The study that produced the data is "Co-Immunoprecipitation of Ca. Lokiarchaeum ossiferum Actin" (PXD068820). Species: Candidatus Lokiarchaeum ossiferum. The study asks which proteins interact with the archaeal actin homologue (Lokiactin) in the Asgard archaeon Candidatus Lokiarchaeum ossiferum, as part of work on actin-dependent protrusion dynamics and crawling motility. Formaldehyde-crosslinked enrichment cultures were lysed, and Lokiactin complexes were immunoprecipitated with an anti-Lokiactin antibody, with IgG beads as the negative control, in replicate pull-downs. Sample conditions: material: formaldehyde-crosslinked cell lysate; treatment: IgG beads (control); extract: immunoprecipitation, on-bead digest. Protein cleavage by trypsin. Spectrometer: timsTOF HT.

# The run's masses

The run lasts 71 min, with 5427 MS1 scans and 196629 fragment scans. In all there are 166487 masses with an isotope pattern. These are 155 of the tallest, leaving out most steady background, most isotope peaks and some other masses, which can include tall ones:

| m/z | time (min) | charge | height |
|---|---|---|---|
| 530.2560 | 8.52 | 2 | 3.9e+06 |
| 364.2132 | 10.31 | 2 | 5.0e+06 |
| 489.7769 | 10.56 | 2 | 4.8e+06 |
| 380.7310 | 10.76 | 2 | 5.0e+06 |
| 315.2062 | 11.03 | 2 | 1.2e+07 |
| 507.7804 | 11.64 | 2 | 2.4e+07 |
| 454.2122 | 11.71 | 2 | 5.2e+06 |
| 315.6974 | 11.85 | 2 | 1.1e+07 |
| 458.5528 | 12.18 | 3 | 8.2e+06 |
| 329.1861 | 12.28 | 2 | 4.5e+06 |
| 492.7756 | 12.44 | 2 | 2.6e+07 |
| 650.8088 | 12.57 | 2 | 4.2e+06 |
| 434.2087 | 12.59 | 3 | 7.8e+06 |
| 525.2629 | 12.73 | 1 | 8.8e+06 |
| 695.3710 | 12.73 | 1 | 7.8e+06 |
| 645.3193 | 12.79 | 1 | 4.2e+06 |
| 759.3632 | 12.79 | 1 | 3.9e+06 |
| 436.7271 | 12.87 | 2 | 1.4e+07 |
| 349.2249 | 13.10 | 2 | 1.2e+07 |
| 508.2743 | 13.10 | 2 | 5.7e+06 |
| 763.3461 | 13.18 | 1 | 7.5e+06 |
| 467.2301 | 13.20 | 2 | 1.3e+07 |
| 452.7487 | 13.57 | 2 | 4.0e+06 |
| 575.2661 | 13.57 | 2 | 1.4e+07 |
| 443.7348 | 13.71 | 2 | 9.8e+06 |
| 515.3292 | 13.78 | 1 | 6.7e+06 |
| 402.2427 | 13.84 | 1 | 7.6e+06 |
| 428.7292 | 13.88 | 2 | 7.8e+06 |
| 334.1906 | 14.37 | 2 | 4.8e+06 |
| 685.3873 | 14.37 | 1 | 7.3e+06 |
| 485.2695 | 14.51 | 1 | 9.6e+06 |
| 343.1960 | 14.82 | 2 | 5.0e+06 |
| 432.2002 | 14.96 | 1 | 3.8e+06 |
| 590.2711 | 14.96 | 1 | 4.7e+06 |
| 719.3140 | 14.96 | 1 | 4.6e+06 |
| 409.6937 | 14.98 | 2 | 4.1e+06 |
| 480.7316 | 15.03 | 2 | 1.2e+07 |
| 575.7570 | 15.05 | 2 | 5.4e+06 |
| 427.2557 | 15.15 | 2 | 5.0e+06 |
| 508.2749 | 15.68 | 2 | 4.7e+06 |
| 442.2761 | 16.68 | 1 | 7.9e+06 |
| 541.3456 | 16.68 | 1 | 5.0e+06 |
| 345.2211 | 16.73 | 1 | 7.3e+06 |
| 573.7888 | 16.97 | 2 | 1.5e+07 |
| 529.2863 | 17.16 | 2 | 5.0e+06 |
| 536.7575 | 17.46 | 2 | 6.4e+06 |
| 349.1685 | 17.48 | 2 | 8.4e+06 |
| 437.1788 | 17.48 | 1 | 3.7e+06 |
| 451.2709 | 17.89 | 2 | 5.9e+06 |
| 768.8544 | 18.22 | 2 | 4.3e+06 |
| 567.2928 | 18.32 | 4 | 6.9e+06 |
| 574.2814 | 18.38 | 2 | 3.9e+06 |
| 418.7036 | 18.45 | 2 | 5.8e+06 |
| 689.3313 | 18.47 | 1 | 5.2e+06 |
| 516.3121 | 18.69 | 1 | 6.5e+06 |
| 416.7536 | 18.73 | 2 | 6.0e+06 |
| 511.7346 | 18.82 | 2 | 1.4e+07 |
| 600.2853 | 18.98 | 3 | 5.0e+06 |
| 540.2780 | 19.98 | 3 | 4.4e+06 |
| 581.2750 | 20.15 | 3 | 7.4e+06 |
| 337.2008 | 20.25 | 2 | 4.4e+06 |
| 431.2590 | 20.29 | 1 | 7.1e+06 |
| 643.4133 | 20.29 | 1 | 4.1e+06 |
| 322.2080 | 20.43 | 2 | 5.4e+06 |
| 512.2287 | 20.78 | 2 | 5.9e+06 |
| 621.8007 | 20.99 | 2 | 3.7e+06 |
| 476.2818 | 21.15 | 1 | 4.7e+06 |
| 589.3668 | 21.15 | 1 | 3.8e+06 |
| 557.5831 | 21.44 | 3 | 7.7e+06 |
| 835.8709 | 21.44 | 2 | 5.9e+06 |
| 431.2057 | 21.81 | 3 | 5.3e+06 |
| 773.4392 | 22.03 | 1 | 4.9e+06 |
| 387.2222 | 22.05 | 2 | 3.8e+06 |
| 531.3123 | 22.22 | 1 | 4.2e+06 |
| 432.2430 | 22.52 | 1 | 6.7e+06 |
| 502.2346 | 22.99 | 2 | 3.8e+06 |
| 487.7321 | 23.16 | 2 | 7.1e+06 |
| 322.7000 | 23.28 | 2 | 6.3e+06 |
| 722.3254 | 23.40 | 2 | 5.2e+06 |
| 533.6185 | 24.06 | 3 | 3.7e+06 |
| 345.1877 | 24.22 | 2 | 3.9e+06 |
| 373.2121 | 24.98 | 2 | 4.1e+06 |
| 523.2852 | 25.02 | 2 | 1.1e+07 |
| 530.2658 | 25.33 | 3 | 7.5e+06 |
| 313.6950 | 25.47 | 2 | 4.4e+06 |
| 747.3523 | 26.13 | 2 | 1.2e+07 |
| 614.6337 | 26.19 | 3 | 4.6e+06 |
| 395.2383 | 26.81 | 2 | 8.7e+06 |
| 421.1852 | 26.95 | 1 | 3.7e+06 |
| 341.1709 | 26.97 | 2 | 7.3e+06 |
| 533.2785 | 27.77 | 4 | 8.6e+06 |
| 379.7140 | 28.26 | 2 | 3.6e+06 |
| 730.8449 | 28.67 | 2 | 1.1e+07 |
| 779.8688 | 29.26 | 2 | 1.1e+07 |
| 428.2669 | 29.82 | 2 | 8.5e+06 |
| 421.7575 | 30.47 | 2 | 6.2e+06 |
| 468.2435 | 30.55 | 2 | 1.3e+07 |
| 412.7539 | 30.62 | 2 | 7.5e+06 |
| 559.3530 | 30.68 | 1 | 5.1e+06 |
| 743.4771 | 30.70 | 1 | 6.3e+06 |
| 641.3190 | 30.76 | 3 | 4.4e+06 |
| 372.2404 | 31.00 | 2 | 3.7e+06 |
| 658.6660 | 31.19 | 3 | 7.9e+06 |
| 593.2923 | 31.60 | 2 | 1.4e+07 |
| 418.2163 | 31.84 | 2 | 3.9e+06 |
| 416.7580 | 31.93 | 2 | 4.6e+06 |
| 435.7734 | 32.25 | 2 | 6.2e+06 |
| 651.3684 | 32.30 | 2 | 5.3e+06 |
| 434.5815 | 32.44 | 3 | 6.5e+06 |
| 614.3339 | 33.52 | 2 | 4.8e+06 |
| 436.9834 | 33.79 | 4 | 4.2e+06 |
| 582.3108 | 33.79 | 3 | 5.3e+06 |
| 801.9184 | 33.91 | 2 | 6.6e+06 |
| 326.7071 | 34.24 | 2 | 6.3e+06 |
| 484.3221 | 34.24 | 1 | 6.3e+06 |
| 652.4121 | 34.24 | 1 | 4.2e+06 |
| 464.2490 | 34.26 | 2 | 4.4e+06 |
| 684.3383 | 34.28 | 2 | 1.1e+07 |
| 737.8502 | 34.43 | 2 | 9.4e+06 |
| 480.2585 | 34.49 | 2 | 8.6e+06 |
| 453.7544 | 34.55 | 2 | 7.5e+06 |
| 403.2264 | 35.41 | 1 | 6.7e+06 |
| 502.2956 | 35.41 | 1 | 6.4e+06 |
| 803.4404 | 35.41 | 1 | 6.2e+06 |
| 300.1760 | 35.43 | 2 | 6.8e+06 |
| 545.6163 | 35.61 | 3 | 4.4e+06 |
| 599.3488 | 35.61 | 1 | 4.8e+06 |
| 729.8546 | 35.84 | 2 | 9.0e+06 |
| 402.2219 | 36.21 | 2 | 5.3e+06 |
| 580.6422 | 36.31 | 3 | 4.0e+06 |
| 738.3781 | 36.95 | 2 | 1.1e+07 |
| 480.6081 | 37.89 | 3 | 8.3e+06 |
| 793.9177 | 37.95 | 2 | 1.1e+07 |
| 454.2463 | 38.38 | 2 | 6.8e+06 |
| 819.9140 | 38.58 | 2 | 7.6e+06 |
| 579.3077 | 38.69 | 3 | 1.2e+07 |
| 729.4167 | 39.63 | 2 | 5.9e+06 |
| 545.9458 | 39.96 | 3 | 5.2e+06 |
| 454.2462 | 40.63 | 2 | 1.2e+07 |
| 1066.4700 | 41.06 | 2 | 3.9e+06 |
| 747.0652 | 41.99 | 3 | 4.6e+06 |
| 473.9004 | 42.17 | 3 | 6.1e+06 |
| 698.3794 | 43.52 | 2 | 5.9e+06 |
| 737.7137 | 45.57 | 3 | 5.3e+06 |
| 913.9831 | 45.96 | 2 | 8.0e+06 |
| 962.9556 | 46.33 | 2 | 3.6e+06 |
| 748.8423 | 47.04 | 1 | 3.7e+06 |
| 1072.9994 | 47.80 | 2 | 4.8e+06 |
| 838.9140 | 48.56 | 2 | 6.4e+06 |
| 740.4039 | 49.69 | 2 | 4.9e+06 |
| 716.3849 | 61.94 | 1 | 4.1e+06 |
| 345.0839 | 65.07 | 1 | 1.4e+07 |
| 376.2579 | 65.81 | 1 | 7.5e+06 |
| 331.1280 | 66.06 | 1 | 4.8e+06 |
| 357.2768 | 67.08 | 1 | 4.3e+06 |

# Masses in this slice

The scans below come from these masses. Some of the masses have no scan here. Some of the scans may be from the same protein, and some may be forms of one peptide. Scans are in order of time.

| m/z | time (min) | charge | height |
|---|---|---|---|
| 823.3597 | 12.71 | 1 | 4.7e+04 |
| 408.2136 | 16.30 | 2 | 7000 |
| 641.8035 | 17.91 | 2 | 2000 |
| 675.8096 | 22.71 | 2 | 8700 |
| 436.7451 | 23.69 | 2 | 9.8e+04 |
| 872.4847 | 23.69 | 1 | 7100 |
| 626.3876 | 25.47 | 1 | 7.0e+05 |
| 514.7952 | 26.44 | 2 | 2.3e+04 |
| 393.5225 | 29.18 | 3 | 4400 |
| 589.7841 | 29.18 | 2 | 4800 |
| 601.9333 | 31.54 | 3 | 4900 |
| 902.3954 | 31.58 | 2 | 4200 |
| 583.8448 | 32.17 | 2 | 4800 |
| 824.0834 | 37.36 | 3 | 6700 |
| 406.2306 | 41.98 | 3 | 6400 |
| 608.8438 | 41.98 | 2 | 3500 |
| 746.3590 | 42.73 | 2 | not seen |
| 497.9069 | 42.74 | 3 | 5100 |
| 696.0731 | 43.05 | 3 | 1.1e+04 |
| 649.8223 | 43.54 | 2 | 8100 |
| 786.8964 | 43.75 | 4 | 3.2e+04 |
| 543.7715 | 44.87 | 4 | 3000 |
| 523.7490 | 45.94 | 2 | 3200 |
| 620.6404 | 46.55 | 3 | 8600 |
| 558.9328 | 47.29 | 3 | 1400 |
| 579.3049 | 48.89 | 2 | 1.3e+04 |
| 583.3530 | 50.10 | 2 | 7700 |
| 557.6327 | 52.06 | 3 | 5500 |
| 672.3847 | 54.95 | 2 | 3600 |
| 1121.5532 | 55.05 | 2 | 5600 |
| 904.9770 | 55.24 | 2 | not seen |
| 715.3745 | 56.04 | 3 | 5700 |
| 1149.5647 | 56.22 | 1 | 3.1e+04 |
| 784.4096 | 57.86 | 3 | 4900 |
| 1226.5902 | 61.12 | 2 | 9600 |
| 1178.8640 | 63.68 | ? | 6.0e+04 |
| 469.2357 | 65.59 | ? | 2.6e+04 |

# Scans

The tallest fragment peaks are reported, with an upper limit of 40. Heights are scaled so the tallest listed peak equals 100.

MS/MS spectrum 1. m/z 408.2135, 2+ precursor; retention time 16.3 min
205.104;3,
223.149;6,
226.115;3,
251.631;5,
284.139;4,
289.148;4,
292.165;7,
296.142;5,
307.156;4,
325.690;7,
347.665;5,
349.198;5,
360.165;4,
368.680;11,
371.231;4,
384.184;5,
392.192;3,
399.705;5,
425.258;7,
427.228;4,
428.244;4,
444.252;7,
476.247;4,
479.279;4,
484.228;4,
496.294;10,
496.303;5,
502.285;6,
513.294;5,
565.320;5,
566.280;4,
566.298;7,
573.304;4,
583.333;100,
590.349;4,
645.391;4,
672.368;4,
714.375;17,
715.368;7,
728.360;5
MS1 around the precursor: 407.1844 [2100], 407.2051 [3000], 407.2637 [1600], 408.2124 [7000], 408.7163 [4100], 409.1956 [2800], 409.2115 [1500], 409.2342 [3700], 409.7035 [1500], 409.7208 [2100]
Likeliest peptide: TMSAHLR
Est. probability: 95%
Source protein: KH and PIN-domain containing protein (NEF87_000660, A0ABY6HLX1)
What each peak is:
583.333	y5
714.375	y6
292.165	y5++
566.298	y5-NH3
425.258	y3
496.303	y4
399.705	p-NH3++
565.320	y5-H2O
479.279	y4-NH3
205.104	a2

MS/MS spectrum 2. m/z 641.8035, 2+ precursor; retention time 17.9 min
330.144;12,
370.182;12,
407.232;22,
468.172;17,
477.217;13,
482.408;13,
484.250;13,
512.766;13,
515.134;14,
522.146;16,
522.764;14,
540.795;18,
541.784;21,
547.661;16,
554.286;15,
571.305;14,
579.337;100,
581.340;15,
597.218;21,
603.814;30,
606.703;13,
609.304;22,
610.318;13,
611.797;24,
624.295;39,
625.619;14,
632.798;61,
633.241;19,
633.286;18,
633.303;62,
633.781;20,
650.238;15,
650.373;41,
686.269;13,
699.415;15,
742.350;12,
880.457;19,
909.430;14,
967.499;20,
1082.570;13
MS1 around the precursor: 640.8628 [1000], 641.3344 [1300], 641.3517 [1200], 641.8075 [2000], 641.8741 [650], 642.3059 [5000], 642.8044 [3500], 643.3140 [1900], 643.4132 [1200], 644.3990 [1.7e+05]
Likeliest peptide: EEGSTEAPLGHR
Est. probability: 90%
Source protein: Acetyl-coenzyme A synthetase (NEF87_003461, A0ABY6HX68)
What each peak is:
579.337	y5
633.303	p-H2O++ isotope
632.798	p-H2O++
650.373	y6
967.499	y9
633.241	b6
880.457	y8
633.286	p-NH3++
484.250	y9++
686.269	b7-H2O
512.766	y10++

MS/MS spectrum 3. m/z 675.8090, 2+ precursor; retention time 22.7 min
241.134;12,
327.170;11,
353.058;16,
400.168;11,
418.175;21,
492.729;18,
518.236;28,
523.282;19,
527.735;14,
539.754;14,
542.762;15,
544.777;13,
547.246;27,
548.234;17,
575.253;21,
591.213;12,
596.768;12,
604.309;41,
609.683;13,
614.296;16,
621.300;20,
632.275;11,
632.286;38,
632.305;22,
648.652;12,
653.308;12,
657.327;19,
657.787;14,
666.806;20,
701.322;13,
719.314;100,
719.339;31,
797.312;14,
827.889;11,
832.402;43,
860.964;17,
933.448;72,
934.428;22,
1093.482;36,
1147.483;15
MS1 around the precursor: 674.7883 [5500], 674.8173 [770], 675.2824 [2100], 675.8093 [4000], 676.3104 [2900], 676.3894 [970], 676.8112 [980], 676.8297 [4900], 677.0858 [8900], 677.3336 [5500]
Likeliest peptide: GTVC(+57.02)TISGGPGC(+57.02)GK
Est. probability: 99%
Source protein: KaiC domain-containing protein (NEF87_000829, A0ABY6HM12)
What each peak is:
719.314	y8
933.448	y10
832.402	y9
604.309	a6
632.286	y7
1093.482	y11
719.339	b7
518.236	y5
547.246	y11++
632.305	b6
575.253	y6
418.175	b4
666.806	p-H2O++
614.296	b6-H2O
1147.483	b12
701.322	b7-H2O
596.768	y12++
400.168	b4-H2O

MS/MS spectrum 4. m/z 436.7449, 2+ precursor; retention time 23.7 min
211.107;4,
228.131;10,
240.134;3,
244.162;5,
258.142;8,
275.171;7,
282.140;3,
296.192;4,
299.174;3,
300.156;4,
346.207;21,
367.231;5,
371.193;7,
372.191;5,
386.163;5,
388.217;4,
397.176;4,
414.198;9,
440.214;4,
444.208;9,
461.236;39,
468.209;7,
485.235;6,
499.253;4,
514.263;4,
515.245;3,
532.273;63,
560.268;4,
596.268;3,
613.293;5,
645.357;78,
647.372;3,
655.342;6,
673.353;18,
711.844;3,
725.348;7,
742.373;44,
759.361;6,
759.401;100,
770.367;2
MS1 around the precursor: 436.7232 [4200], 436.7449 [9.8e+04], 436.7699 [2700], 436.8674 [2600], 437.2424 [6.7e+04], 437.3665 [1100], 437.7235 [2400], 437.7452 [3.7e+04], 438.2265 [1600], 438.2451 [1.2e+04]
Likeliest peptide: INLADAQK
Est. probability: 99%
Source protein: pyruvate synthase (NEF87_002291, A0ABY6HTW7)
What each peak is:
759.401	y7
645.357	y6
532.273	y5
742.373	y7-NH3
461.236	y4
346.207	y3
228.131	b2
444.208	y4-NH3
414.198	int(NLAD)
258.142	y2-NH3
371.193	int(LADA)
275.171	y2
300.156	int(LAD)
514.263	y5-H2O
211.107	b2-NH3
515.245	y5-NH3
299.174	int(NLA)

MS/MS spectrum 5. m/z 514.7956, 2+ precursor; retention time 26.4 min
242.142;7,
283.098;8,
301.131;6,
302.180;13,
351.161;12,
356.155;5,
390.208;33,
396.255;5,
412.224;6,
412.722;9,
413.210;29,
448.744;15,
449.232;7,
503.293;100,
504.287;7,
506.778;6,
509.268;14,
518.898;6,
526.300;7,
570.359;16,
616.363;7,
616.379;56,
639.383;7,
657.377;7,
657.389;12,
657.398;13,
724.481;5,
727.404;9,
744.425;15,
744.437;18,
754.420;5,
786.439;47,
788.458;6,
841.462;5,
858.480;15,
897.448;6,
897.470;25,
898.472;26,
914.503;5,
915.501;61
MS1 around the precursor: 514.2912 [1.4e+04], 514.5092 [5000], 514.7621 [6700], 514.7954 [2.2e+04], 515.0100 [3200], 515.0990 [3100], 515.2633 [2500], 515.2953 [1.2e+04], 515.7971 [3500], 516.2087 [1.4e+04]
Likeliest peptide: LGNQIIQSR
Est. probability: 99%
Source protein: Protein pelota homolog (pelA, A0ABY6HR52)
What each peak is:
503.293	y4
915.501	y8
616.379	y5
390.208	y3
898.472	y8-NH3
744.437	y6
858.480	y7
509.268	b5-NH3
727.404	y6-NH3
639.383	b6
526.300	b5

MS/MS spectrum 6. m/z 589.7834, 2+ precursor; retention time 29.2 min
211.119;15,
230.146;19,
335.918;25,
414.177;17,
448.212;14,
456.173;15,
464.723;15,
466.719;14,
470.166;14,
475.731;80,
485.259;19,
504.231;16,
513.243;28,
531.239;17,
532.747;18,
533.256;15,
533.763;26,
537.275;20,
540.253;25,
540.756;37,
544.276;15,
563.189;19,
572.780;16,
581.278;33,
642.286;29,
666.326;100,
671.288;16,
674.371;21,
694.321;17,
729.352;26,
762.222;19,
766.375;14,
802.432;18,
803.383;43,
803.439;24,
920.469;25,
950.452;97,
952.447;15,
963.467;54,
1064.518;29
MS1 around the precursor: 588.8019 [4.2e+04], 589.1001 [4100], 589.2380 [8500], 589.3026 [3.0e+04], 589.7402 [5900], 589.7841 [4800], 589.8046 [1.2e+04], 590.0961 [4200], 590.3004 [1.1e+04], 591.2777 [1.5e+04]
Likeliest peptide: VEFHEFTNR
Est. probability: 99%
Source protein: Protein pelota homolog (pelA, A0ABY6HR52)
What each peak is:
666.326	y5
950.452	y7
475.731	y7++
803.383	y6
581.278	p-NH3++
642.286	b5
513.243	b4
540.253	y8++
537.275	y4
414.177	int(EFH)
531.239	y8-H2O++
466.719	y7-H2O++

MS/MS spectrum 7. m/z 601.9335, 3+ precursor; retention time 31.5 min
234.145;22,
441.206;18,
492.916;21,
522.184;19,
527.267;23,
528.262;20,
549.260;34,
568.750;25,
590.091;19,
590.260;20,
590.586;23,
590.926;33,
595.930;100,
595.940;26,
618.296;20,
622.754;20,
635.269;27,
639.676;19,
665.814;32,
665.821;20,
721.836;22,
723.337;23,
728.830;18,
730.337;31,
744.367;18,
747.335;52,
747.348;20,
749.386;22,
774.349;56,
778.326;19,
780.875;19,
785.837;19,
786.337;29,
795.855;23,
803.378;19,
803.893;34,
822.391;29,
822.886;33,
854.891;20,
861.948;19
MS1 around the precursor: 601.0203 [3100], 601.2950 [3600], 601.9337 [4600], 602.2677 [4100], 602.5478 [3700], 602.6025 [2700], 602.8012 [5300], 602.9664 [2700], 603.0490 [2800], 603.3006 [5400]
Likeliest peptide: C(+57.02)PSEIRETYDFGDSK
Est. probability: 90%
Source protein: pyruvate synthase (NEF87_002291, A0ABY6HTW7)
What each peak is:
595.930	p-H2O+++
822.886	y14++ isotope
665.814	y11++
730.337	y12++
822.391	y14++
786.337	b13++ isotope
568.750	b9++
234.145	y2
721.836	y12-NH3++
785.837	b13++

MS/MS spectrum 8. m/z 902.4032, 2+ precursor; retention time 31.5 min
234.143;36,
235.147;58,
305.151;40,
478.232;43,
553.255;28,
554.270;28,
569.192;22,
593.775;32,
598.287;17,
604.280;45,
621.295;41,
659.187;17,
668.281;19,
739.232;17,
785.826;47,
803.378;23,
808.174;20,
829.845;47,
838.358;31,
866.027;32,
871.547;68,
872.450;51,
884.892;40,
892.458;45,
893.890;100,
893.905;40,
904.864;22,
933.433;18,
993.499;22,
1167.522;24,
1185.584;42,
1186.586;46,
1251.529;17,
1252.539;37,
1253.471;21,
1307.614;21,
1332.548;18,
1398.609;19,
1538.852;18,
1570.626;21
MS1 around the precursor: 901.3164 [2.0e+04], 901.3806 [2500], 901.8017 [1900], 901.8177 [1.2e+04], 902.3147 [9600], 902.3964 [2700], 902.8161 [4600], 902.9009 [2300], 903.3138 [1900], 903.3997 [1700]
Likeliest peptide: C(+57.02)PSEIRETYDFGDSK
Est. probability: 90%
Source protein: pyruvate synthase (NEF87_002291, A0ABY6HTW7)
What each peak is:
893.890	p-NH3++
785.826	b13++
234.143	y2
553.255	y5
1570.626	b13
668.281	y6
1398.609	b11
1251.529	b10

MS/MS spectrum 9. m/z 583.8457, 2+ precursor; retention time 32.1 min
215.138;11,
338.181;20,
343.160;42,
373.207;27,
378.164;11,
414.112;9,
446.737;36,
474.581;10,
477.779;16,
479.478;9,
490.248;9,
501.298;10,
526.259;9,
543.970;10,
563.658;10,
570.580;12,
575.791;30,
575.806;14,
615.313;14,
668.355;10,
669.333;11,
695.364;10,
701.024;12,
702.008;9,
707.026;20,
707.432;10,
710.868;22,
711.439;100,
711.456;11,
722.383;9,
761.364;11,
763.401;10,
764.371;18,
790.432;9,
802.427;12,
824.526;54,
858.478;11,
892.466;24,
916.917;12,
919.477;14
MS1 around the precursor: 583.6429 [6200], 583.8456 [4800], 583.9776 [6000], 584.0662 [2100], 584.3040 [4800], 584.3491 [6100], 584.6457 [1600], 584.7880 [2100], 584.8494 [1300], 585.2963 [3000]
Likeliest peptide: NDIIPIKPEK
Est. probability: 90%
Source protein: D-aminoacyl-tRNA deacylase (NEF87_003952, A0ABY6HXT0)
What each peak is:
711.439	y6
824.526	y7
343.160	b3
373.207	y3
501.298	y4

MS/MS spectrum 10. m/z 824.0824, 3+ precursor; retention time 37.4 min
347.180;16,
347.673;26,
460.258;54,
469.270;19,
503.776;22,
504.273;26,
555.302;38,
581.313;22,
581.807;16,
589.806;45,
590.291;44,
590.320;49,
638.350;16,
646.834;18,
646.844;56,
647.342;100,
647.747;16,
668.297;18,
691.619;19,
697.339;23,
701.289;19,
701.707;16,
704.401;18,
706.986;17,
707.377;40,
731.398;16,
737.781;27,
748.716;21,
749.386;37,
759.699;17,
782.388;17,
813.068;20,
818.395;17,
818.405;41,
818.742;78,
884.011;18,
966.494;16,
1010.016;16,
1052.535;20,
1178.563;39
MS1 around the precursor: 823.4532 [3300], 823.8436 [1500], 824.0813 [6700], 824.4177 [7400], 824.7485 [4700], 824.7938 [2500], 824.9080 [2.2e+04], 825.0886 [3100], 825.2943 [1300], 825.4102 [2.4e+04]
Likeliest peptide: NRGEVHILSTANPAGEQLESYGK
Est. probability: 90%
Source protein: Protein pelota homolog (pelA, A0ABY6HR52)
What each peak is:
818.742	p-NH3+++ isotope
460.258	b8++
589.806	b11++
818.405	p-NH3+++
1178.563	y11
504.273	b9++ isotope
503.776	b9++
581.313	b11-NH3++
1052.535	b20++
646.834	b12++
347.180	b6++

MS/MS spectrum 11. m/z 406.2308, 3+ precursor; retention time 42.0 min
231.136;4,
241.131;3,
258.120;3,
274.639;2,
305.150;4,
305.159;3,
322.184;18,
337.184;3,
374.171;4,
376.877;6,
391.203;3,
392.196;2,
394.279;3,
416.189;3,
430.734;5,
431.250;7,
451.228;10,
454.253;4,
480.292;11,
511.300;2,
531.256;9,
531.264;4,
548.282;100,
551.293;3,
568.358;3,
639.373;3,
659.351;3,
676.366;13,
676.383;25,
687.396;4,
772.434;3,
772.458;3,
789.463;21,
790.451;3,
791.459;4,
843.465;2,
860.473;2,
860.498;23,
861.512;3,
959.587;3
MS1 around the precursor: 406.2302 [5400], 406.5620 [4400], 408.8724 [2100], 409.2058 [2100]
Likeliest peptide: AWVALKPEFR
Est. probability: 99%
Source protein: Acetyl-coenzyme A synthetase (NEF87_003461, A0ABY6HX68)
What each peak is:
548.282	y4
676.383	y5
860.498	y7
789.463	y6
322.184	y2
480.292	y8++
451.228	y3
531.256	y4-NH3
374.171	int(PEF)
772.434	y6-NH3
305.159	y2-NH3
258.120	b2
659.351	y5-NH3
843.465	y7-NH3

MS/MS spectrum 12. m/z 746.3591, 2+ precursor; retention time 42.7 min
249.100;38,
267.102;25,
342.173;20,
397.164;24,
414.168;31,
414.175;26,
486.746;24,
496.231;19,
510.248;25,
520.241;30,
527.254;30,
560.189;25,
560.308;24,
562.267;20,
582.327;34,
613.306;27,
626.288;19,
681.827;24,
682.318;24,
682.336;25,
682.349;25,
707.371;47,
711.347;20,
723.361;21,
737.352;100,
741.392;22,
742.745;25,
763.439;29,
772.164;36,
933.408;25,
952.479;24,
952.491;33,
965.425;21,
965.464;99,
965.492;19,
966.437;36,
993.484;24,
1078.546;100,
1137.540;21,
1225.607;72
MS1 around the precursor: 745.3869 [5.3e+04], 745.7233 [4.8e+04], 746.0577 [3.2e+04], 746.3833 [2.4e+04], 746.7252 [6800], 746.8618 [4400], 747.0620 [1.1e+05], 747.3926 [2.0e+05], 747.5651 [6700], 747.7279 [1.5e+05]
Likeliest peptide: EHFIEEFGDQLK
Est. probability: 99%
Source protein: Protein pelota homolog (pelA, A0ABY6HR52)
What each peak is:
1078.546	y9
737.352	p-H2O++
965.464	y8
1225.607	y10
707.371	y6
249.100	b2-H2O
527.254	b4
613.306	y10++
414.175	b3
681.827	y11++
560.308	y5

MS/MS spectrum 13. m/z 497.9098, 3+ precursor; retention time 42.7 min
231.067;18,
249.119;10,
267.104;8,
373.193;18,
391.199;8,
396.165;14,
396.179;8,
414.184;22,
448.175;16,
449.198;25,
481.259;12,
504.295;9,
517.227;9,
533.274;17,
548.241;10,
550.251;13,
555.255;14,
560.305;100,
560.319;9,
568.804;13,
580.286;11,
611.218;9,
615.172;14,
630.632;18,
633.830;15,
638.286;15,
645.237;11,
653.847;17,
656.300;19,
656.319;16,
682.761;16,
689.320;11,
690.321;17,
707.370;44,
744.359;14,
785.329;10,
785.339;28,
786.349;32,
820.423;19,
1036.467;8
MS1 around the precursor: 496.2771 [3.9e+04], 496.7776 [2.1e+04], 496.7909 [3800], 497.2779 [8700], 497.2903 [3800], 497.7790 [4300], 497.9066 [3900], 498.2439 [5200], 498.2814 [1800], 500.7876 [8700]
The same neutral mass as scan 12, at another charge and at about the same time. Recurring here: scan 12's b3, y5 and y6.
Likeliest peptide: EHFIEEFGDQLK
Est. probability: 90%
Source protein: Protein pelota homolog (pelA, A0ABY6HR52)
What each peak is:
560.305	y5
707.370	y6
785.339	b6
414.184	b3
656.300	b5
638.286	b5-H2O
396.165	b3-H2O
267.104	b2

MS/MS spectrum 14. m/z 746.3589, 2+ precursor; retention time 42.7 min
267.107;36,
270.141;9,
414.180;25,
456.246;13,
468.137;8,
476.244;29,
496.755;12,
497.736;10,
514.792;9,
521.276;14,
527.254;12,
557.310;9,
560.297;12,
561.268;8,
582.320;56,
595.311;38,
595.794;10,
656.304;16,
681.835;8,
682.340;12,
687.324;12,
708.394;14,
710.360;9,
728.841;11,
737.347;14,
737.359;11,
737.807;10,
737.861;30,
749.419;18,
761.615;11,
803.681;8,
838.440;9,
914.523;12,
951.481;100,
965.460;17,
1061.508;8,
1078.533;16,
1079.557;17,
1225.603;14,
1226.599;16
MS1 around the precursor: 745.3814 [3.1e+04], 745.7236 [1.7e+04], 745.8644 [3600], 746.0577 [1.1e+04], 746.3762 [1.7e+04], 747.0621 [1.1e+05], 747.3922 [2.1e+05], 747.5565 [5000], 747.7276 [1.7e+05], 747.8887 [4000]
The same precursor as scan 12 and at about the same time. Recurring here: that scan's b3, b4, y5, y8, y9, y10 and y11++.
Likeliest peptide: EHFIEEFGDQLK
Est. probability: 99%
Source protein: Protein pelota homolog (pelA, A0ABY6HR52)
What each peak is:
267.107	b2
414.180	b3
965.460	y8
656.304	b5
1078.533	y9
1226.599	y10 isotope
1225.603	y10
682.340	y11++ isotope
527.254	b4
560.297	y5
737.359	p-H2O++
681.835	y11++
1061.508	y9-NH3

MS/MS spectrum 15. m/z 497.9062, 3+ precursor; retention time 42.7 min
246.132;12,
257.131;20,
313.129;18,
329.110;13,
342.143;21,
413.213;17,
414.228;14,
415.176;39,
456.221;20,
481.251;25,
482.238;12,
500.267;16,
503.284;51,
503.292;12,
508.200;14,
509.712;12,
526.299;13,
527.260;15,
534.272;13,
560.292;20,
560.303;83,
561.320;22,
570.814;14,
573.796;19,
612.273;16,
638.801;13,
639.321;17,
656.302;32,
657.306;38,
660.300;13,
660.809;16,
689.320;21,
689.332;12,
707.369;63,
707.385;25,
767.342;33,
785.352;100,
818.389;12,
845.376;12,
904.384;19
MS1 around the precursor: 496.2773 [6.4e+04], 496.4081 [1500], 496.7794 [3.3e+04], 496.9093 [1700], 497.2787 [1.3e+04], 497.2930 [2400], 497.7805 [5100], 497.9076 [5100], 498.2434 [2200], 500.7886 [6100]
The same neutral mass as scan 14, in a different charge state and at about the same time. Shared peaks include that scan's b4, b5 and y5.
Likeliest peptide: EHFIEEFGDQLK
Est. probability: 90%
Source protein: Protein pelota homolog (pelA, A0ABY6HR52)
What each peak is:
785.352	b6
560.303	y5
707.369	y6
503.284	y4
767.342	b6-H2O
656.302	b5
527.260	b4

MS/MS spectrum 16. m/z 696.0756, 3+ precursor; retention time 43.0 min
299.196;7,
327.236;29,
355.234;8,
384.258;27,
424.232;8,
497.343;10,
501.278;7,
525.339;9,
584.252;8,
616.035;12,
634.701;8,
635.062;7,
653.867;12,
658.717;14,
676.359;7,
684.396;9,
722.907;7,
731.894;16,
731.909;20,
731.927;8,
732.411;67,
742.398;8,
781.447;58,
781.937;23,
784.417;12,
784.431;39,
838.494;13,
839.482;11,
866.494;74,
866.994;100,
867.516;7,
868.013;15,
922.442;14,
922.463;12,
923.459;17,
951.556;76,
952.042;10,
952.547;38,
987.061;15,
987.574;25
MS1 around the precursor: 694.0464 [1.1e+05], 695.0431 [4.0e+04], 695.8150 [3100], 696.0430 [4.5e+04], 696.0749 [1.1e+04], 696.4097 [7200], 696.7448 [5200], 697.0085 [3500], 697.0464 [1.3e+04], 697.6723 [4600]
Likeliest peptide: LAGIGLVGVVHASKPVDAVQR
Est. probability: 90%
Source protein: KH and PIN-domain containing protein (NEF87_000660, A0ABY6HLX1)
What each peak is:
866.994	y17++ isotope
951.556	y19++
866.494	y17++
781.447	y15++
784.431	y7
327.236	a4
731.909	y14++
987.061	y20++
653.867	y12++
497.343	a6
525.339	b6
424.232	int(HASK)
355.234	b4
634.701	y19+++
722.907	y14-H2O++

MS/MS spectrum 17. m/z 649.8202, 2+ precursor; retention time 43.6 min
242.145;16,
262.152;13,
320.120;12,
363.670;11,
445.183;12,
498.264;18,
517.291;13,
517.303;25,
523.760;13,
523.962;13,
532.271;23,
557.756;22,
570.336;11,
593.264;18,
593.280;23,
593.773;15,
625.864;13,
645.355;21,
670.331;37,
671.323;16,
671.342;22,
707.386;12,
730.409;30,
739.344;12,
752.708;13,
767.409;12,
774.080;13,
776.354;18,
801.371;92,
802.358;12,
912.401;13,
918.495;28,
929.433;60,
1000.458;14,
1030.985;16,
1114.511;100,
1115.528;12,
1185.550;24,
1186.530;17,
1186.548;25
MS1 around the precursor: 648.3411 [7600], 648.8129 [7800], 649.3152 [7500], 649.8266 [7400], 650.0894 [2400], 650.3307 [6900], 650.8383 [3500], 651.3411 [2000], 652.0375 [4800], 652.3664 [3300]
Likeliest peptide: IAGGAQMFNFSR
Est. probability: 99%
Source protein: Probable chemoreceptor glutamine deamidase CheD (cheD, A0ABY6HMF4)
What each peak is:
1114.511	y10
801.371	y6
929.433	y7
670.331	y5
1186.548	y11 isotope
1185.550	y11
593.280	y11++
557.756	y10++
498.264	b6
242.145	b3
1000.458	y8
262.152	y2
912.401	y7-NH3

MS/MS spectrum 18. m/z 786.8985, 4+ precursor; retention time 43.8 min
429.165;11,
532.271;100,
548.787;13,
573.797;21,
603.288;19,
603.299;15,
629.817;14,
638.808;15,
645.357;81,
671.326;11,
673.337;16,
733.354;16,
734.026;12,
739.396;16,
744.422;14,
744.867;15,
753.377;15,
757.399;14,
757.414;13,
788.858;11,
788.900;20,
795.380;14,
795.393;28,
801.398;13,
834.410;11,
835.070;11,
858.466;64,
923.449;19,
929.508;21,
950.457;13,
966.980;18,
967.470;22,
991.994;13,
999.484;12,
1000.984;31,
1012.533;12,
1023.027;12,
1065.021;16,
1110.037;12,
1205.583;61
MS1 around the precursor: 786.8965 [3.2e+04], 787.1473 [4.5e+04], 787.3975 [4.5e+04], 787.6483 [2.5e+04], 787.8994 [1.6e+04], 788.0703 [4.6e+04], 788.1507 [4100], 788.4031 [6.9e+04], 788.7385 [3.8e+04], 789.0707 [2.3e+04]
Likeliest peptide: unknown

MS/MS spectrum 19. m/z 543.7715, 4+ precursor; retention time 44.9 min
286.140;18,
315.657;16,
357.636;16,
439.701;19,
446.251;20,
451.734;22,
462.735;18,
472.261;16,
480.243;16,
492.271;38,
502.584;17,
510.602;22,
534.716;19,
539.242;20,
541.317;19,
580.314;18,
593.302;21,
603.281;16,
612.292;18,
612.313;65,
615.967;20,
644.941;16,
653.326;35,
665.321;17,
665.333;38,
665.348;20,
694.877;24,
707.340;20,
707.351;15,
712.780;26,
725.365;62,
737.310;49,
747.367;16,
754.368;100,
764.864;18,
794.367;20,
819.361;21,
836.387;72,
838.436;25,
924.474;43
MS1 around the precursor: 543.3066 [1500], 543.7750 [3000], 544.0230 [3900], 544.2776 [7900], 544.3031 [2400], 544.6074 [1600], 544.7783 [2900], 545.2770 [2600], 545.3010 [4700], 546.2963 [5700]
Likeliest peptide: NTDKYDVIGEIGIDFHHAK
Est. probability: 90%
Source protein: D-aminoacyl-tRNA deacylase (NEF87_003952, A0ABY6HXT0)
What each peak is:
754.368	y6
836.387	b7
612.313	y11++
737.310	b6
924.474	y8
492.271	y4
653.326	b12++
819.361	b7-NH3
286.140	int(GID)
462.735	y8++

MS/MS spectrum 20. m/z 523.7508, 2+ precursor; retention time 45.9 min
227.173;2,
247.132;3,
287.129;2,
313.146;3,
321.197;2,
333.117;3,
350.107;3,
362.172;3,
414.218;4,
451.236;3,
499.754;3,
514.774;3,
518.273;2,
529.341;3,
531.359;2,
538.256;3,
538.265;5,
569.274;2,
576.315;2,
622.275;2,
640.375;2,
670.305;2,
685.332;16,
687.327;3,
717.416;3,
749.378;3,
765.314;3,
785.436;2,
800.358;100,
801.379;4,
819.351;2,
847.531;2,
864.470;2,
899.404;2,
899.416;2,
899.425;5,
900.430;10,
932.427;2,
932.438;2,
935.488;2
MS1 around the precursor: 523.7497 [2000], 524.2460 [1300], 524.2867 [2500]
Likeliest peptide: FVDFSFER
Est. probability: 99%
Source protein: KaiC domain-containing protein (NEF87_000829, A0ABY6HM12)
What each peak is:
800.358	y6
685.332	y5
538.265	y4
899.425	y7
362.172	b3
451.236	y3

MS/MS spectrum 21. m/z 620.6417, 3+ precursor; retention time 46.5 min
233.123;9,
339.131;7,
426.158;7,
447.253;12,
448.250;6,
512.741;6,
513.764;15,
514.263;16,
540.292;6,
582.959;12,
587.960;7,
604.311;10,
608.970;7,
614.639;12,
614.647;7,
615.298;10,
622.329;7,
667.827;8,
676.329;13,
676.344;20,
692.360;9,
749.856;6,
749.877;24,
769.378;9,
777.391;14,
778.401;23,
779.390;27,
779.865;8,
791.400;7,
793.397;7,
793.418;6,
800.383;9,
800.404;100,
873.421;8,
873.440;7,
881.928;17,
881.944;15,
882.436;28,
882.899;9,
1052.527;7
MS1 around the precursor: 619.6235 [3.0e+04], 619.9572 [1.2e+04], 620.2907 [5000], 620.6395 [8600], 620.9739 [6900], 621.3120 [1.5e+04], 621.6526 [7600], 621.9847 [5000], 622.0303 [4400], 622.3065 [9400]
Likeliest peptide: PYTFLPDTSVMYNRR
Est. probability: 90%
Source protein: KH and PIN-domain containing protein (NEF87_000660, A0ABY6HLX1)
What each peak is:
800.404	y13++
882.436	y14++ isotope
749.877	y12++
676.344	y11++
881.928	y14++
514.263	y8++ isotope
513.764	y8++
614.639	p-H2O+++
604.311	b5-H2O
873.421	y14-NH3++
667.827	y11-NH3++
622.329	b5
791.400	y13-H2O++

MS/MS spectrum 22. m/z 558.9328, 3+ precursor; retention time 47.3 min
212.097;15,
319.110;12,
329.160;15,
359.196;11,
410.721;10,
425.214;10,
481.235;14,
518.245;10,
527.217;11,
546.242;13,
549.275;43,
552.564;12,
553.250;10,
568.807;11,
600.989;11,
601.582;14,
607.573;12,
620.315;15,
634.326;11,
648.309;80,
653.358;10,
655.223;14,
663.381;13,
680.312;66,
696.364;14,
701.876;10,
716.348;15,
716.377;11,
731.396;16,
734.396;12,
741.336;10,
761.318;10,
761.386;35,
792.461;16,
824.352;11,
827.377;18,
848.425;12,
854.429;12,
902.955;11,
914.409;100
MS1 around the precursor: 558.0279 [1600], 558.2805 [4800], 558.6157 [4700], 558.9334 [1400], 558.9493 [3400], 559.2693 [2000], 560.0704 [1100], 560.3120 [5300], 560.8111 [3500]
Likeliest peptide: VEHPNAISFMEC(+57.02)LK
Est. probability: 90%
Source protein: Acetyl-coenzyme A synthetase (NEF87_003461, A0ABY6HX68)
What each peak is:
914.409	y7
648.309	b6
680.312	y5
549.275	y4
761.386	b7
827.377	y6
620.315	a6
848.425	b8

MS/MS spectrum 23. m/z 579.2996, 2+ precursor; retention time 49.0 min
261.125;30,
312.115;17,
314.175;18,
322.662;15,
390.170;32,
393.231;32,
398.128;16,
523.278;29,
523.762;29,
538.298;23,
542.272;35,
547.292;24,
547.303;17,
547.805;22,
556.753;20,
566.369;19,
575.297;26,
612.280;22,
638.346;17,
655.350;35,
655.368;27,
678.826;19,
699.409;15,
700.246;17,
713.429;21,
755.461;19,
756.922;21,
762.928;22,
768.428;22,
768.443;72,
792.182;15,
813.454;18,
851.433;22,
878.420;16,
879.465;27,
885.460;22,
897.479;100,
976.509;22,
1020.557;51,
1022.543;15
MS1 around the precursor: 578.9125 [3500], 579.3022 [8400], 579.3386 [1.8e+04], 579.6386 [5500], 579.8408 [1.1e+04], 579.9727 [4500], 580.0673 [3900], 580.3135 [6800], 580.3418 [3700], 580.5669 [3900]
Likeliest peptide: M(+15.99)IEIIFYGR
Est. probability: 98%
Source protein: pyruvate synthase (NEF87_002291, A0ABY6HTW7)
What each peak is:
897.479	y7
768.443	y6
542.272	y4
655.350	y5
390.170	b3
261.125	b2
879.465	y7-H2O
547.805	p-CH4SO++ isotope
547.303	p-CH4SO++
699.409	b6-CH4SO

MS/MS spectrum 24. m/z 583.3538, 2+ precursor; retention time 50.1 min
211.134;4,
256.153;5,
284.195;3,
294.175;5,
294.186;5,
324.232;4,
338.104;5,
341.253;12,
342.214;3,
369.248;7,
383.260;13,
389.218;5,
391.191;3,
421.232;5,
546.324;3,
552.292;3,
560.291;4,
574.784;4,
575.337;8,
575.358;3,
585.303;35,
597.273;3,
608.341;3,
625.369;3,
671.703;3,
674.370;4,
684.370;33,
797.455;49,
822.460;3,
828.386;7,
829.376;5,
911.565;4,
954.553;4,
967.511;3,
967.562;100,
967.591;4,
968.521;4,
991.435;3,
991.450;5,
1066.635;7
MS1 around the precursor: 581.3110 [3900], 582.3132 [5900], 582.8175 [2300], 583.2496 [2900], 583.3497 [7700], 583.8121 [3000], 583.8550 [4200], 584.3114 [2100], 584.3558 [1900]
Likeliest peptide: VVGIIVYQFK
Est. probability: 99%
Source protein: Uncharacterized protein (NEF87_000856, A0ABY6HMD1)
What each peak is:
967.562	y8
797.455	y6
585.303	y4
684.370	y5
341.253	a4
369.248	b4
1066.635	y9
294.186	y2
284.195	int(GII)

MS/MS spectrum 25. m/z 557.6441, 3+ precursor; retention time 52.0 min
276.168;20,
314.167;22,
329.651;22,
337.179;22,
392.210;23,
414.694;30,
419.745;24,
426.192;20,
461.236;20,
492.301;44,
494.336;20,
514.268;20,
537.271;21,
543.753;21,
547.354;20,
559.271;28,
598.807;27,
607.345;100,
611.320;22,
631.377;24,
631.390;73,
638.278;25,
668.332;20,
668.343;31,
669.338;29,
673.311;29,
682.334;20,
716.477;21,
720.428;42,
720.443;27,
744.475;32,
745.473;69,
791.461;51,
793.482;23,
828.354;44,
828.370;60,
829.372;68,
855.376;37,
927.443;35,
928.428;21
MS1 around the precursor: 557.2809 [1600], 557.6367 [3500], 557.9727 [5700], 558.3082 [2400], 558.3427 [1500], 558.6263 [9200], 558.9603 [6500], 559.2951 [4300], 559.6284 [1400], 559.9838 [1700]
Likeliest peptide: HPIGLIIVC(+57.02)GPGYFK
Est. probability: 90%
Source protein: Protein pelota homolog (pelA, A0ABY6HR52)
What each peak is:
631.390	b6
828.370	y7
927.443	y8
744.475	b7
668.343	y6
414.694	y7++
611.320	y5
494.336	int(PIGLI)
514.268	y4

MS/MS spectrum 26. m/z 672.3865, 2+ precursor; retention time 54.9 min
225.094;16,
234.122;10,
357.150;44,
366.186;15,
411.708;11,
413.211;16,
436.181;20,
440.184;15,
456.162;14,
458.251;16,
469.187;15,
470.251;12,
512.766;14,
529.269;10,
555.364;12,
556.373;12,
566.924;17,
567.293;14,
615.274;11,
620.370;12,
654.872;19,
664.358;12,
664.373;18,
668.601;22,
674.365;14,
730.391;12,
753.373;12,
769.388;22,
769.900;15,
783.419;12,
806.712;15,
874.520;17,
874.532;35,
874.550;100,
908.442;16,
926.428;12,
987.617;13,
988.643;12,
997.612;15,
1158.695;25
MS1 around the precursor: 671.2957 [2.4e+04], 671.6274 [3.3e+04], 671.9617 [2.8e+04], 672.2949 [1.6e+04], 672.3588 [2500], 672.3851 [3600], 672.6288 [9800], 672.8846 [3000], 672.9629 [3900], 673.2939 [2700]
Likeliest peptide: NAGNIPIFLIGSK
Est. probability: 90%
Source protein: GTP-binding protein (NEF87_001994, A0ABY6HT13)
What each peak is:
357.150	b4
874.532	y8
1158.695	y11
225.094	b3-H2O
567.293	b6
987.617	y9

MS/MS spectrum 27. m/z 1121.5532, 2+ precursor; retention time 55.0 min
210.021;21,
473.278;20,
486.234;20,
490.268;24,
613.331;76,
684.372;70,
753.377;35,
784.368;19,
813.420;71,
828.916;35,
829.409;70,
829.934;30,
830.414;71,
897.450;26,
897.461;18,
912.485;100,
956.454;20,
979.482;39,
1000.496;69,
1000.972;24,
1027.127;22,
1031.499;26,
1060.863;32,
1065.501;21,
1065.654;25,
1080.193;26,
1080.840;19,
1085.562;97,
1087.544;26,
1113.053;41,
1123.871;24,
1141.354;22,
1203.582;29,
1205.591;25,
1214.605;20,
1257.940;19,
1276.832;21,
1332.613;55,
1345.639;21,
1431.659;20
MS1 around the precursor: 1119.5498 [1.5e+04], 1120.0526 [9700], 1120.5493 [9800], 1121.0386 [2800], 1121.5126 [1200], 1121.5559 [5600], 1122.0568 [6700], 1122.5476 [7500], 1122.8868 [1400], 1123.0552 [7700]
Likeliest peptide: LEPISEDIMEPSEVAEIANR
Est. probability: 90%
Source protein: KH and PIN-domain containing protein (NEF87_000660, A0ABY6HLX1)
What each peak is:
1085.562	y10
1000.496	y18++
1113.053	p-NH3++
1345.639	y12
473.278	y4
1214.605	y11
784.368	b7
897.461	b8

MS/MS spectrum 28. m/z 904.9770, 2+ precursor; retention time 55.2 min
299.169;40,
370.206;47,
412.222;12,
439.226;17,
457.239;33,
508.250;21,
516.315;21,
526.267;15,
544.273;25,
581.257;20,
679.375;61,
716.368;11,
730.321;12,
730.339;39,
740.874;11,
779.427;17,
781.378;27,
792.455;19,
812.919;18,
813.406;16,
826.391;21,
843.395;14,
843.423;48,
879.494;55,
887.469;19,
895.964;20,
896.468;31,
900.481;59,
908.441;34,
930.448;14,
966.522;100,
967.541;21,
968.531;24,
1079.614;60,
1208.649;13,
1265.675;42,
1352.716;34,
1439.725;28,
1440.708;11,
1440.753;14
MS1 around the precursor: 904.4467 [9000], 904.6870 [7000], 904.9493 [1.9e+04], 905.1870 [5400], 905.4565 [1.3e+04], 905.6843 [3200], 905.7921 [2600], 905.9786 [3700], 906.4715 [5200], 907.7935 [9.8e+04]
Likeliest peptide: ALNASSGEISSIYEVLR
Est. probability: 99%
Source protein: Protein pelota homolog (pelA, A0ABY6HR52)
What each peak is:
966.522	y8
679.375	y5
1079.614	y9
879.494	y7
843.423	b9
370.206	b4
1265.675	y11
299.169	b3
730.339	b8
1352.716	y12
457.239	b5
896.468	p-NH3++
1439.725	y13
544.273	b6
516.315	y4
826.391	b9-NH3
895.964	p-H2O++
792.455	y6
812.919	y15++
439.226	b5-H2O
526.267	b6-H2O
930.448	b10
1208.649	y10

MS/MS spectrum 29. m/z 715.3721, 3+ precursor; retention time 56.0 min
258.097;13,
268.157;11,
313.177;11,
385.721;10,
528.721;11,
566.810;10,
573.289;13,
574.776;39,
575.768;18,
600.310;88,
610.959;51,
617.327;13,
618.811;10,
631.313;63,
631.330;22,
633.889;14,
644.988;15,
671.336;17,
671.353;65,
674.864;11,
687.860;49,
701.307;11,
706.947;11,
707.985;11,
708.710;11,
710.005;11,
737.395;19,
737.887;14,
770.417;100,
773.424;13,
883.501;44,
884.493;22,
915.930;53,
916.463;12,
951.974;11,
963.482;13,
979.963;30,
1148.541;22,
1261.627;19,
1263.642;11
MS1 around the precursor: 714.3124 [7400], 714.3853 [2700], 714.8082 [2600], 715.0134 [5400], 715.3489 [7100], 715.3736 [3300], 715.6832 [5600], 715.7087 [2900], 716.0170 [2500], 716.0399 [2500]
Likeliest peptide: MFDRLDIAEGILVAGNPGAGK
Est. probability: 90%
Source protein: KH and PIN-domain containing protein (NEF87_000660, A0ABY6HLX1)
What each peak is:
770.417	y9
600.310	y7
671.353	y8
631.313	b11++
687.860	b12++
883.501	y10
574.776	b10++
1148.541	b10
737.395	b13++
1261.627	b11

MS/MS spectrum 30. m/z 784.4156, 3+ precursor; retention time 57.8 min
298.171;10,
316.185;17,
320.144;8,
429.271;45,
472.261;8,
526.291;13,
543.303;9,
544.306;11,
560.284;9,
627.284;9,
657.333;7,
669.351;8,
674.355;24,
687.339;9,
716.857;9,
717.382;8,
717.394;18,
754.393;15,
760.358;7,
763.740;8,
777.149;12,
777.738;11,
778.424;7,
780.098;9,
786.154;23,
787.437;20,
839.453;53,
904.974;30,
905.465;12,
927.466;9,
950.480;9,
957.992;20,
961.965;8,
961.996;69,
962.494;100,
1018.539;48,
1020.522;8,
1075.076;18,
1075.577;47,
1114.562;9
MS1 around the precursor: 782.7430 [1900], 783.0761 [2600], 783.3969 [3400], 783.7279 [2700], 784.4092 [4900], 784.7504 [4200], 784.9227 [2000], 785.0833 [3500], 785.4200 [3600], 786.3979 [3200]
Likeliest peptide: TTLLNMIGGIDHPTTGNIIVDR
Est. probability: 90%
Source protein: ABC transporter ATP-binding protein (NEF87_002118, A0ABY6HQQ0)
What each peak is:
962.494	y18++ isotope
961.996	y18++
839.453	y16++
1018.539	y19++
1075.577	y20++ isotope
429.271	b4
904.974	y17++
674.355	b6
787.437	b7
1075.076	y20++
316.185	b3
754.393	y14++
526.291	b5-NH3
298.171	b3-H2O
543.303	b5
717.382	y13-NH3++
669.351	y12++
472.261	int(LLNM)
657.333	b6-NH3
778.424	p-H2O+++

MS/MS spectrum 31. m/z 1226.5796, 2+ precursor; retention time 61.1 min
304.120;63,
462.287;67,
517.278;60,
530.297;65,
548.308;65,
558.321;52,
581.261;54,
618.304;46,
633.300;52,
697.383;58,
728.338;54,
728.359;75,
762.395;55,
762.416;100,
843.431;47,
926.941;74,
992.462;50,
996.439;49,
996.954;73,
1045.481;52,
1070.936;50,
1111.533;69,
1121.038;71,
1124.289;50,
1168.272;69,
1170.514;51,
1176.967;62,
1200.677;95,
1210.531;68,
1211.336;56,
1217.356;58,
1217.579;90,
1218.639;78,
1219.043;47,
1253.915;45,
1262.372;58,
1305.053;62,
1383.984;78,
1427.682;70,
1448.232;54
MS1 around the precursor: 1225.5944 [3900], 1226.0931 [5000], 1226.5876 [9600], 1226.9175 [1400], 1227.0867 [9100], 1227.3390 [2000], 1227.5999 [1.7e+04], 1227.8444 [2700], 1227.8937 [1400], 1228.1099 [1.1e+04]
Likeliest peptide: AYIISVDPAFANSNFNFYAGDR
Est. probability: 60%
Other candidates: anything else (confidence 40%)
Source protein: KH and PIN-domain containing protein (NEF87_000660, A0ABY6HLX1), if the peptide is right
What each peak is:
1217.579	p-H2O++
530.297	b5-H2O
548.308	b5
762.395	b7
581.261	y5
728.338	y6
996.439	y18++

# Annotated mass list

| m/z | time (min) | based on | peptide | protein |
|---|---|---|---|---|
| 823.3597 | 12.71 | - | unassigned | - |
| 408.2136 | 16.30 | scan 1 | TMSAHLR | KH and PIN-domain containing protein (A0ABY6HLX1) |
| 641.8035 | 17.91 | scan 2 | EEGSTEAPLGHR | Acetyl-coenzyme A synthetase (A0ABY6HX68) |
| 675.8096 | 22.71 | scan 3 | GTVC(+57.02)TISGGPGC(+57.02)GK | KaiC domain-containing protein (A0ABY6HM12) |
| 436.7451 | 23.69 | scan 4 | INLADAQK | pyruvate synthase (A0ABY6HTW7) |
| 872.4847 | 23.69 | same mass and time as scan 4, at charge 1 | INLADAQK | pyruvate synthase (A0ABY6HTW7) |
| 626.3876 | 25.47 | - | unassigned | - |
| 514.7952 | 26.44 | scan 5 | LGNQIIQSR | pelA |
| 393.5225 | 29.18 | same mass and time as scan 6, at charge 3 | VEFHEFTNR | pelA |
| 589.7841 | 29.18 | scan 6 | VEFHEFTNR | pelA |
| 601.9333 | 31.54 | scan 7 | C(+57.02)PSEIRETYDFGDSK | pyruvate synthase (A0ABY6HTW7) |
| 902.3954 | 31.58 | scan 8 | C(+57.02)PSEIRETYDFGDSK | pyruvate synthase (A0ABY6HTW7) |
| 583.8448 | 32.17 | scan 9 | NDIIPIKPEK | D-aminoacyl-tRNA deacylase (A0ABY6HXT0) |
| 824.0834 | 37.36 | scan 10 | NRGEVHILSTANPAGEQLESYGK | pelA |
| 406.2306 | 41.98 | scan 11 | AWVALKPEFR | Acetyl-coenzyme A synthetase (A0ABY6HX68) |
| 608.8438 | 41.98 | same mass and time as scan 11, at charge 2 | AWVALKPEFR | Acetyl-coenzyme A synthetase (A0ABY6HX68) |
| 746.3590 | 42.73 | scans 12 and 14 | EHFIEEFGDQLK | pelA |
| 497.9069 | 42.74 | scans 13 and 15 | EHFIEEFGDQLK | pelA |
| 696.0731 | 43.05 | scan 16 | LAGIGLVGVVHASKPVDAVQR | KH and PIN-domain containing protein (A0ABY6HLX1) |
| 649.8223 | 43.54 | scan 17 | IAGGAQMFNFSR | cheD |
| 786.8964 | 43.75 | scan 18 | unassigned | - |
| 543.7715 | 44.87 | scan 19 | NTDKYDVIGEIGIDFHHAK | D-aminoacyl-tRNA deacylase (A0ABY6HXT0) |
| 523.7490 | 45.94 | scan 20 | FVDFSFER | KaiC domain-containing protein (A0ABY6HM12) |
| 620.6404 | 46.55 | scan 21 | PYTFLPDTSVMYNRR | KH and PIN-domain containing protein (A0ABY6HLX1) |
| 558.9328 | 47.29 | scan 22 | VEHPNAISFMEC(+57.02)LK | Acetyl-coenzyme A synthetase (A0ABY6HX68) |
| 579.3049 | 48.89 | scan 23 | M(+15.99)IEIIFYGR | pyruvate synthase (A0ABY6HTW7) |
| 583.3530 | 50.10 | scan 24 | VVGIIVYQFK | Uncharacterized protein (A0ABY6HMD1) |
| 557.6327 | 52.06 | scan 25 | HPIGLIIVC(+57.02)GPGYFK | pelA |
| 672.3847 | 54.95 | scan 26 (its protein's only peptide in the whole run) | NAGNIPIFLIGSK | GTP-binding protein (A0ABY6HT13) (rests on one peptide) |
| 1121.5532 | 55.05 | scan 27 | LEPISEDIMEPSEVAEIANR | KH and PIN-domain containing protein (A0ABY6HLX1) |
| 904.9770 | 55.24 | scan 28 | ALNASSGEISSIYEVLR | pelA |
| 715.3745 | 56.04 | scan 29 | MFDRLDIAEGILVAGNPGAGK | KH and PIN-domain containing protein (A0ABY6HLX1) |
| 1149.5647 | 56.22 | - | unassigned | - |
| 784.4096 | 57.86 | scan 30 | TTLLNMIGGIDHPTTGNIIVDR | ABC transporter ATP-binding protein (A0ABY6HQQ0) |
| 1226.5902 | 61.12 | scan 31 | AYIISVDPAFANSNFNFYAGDR (uncertain) | KH and PIN-domain containing protein (A0ABY6HLX1), if the peptide is right |
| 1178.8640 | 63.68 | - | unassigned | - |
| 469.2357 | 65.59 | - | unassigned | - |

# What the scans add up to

- Scans 1, 16, 21, 27 and 29: 5 peptides of KH and PIN-domain containing protein (NEF87_000660, A0ABY6HLX1). These scans cover residues 2-16, 170-176, 193-212, 275-295 and 372-392 of its 575 residues. Scan 31 may belong here too.
- Scans 2, 11 and 22: 3 peptides of Acetyl-coenzyme A synthetase (NEF87_003461, A0ABY6HX68). These scans cover residues 187-200, 255-266 and 532-541 of its 596 residues.
- Scans 3 and 20: 2 peptides of KaiC domain-containing protein (NEF87_000829, A0ABY6HM12). These scans cover residues 26-39 and 92-99 of its 263 residues.
- Scans 4, 7, 8 and 23: 3 peptides of pyruvate synthase (NEF87_002291, A0ABY6HTW7). These scans cover residues 1-9, 101-115 and 156-163 of its 195 residues.
- Scans 5, 6, 10, 12, 13, 14, 15, 25 and 28: 6 peptides of Protein pelota homolog (pelA, A0ABY6HR52). These scans cover residues 67-75, 195-247 and 328-350 of its 361 residues.
- Scans 9 and 19: 2 peptides of D-aminoacyl-tRNA deacylase (NEF87_003952, A0ABY6HXT0). These scans cover residues 27-36 and 138-156 of its 329 residues.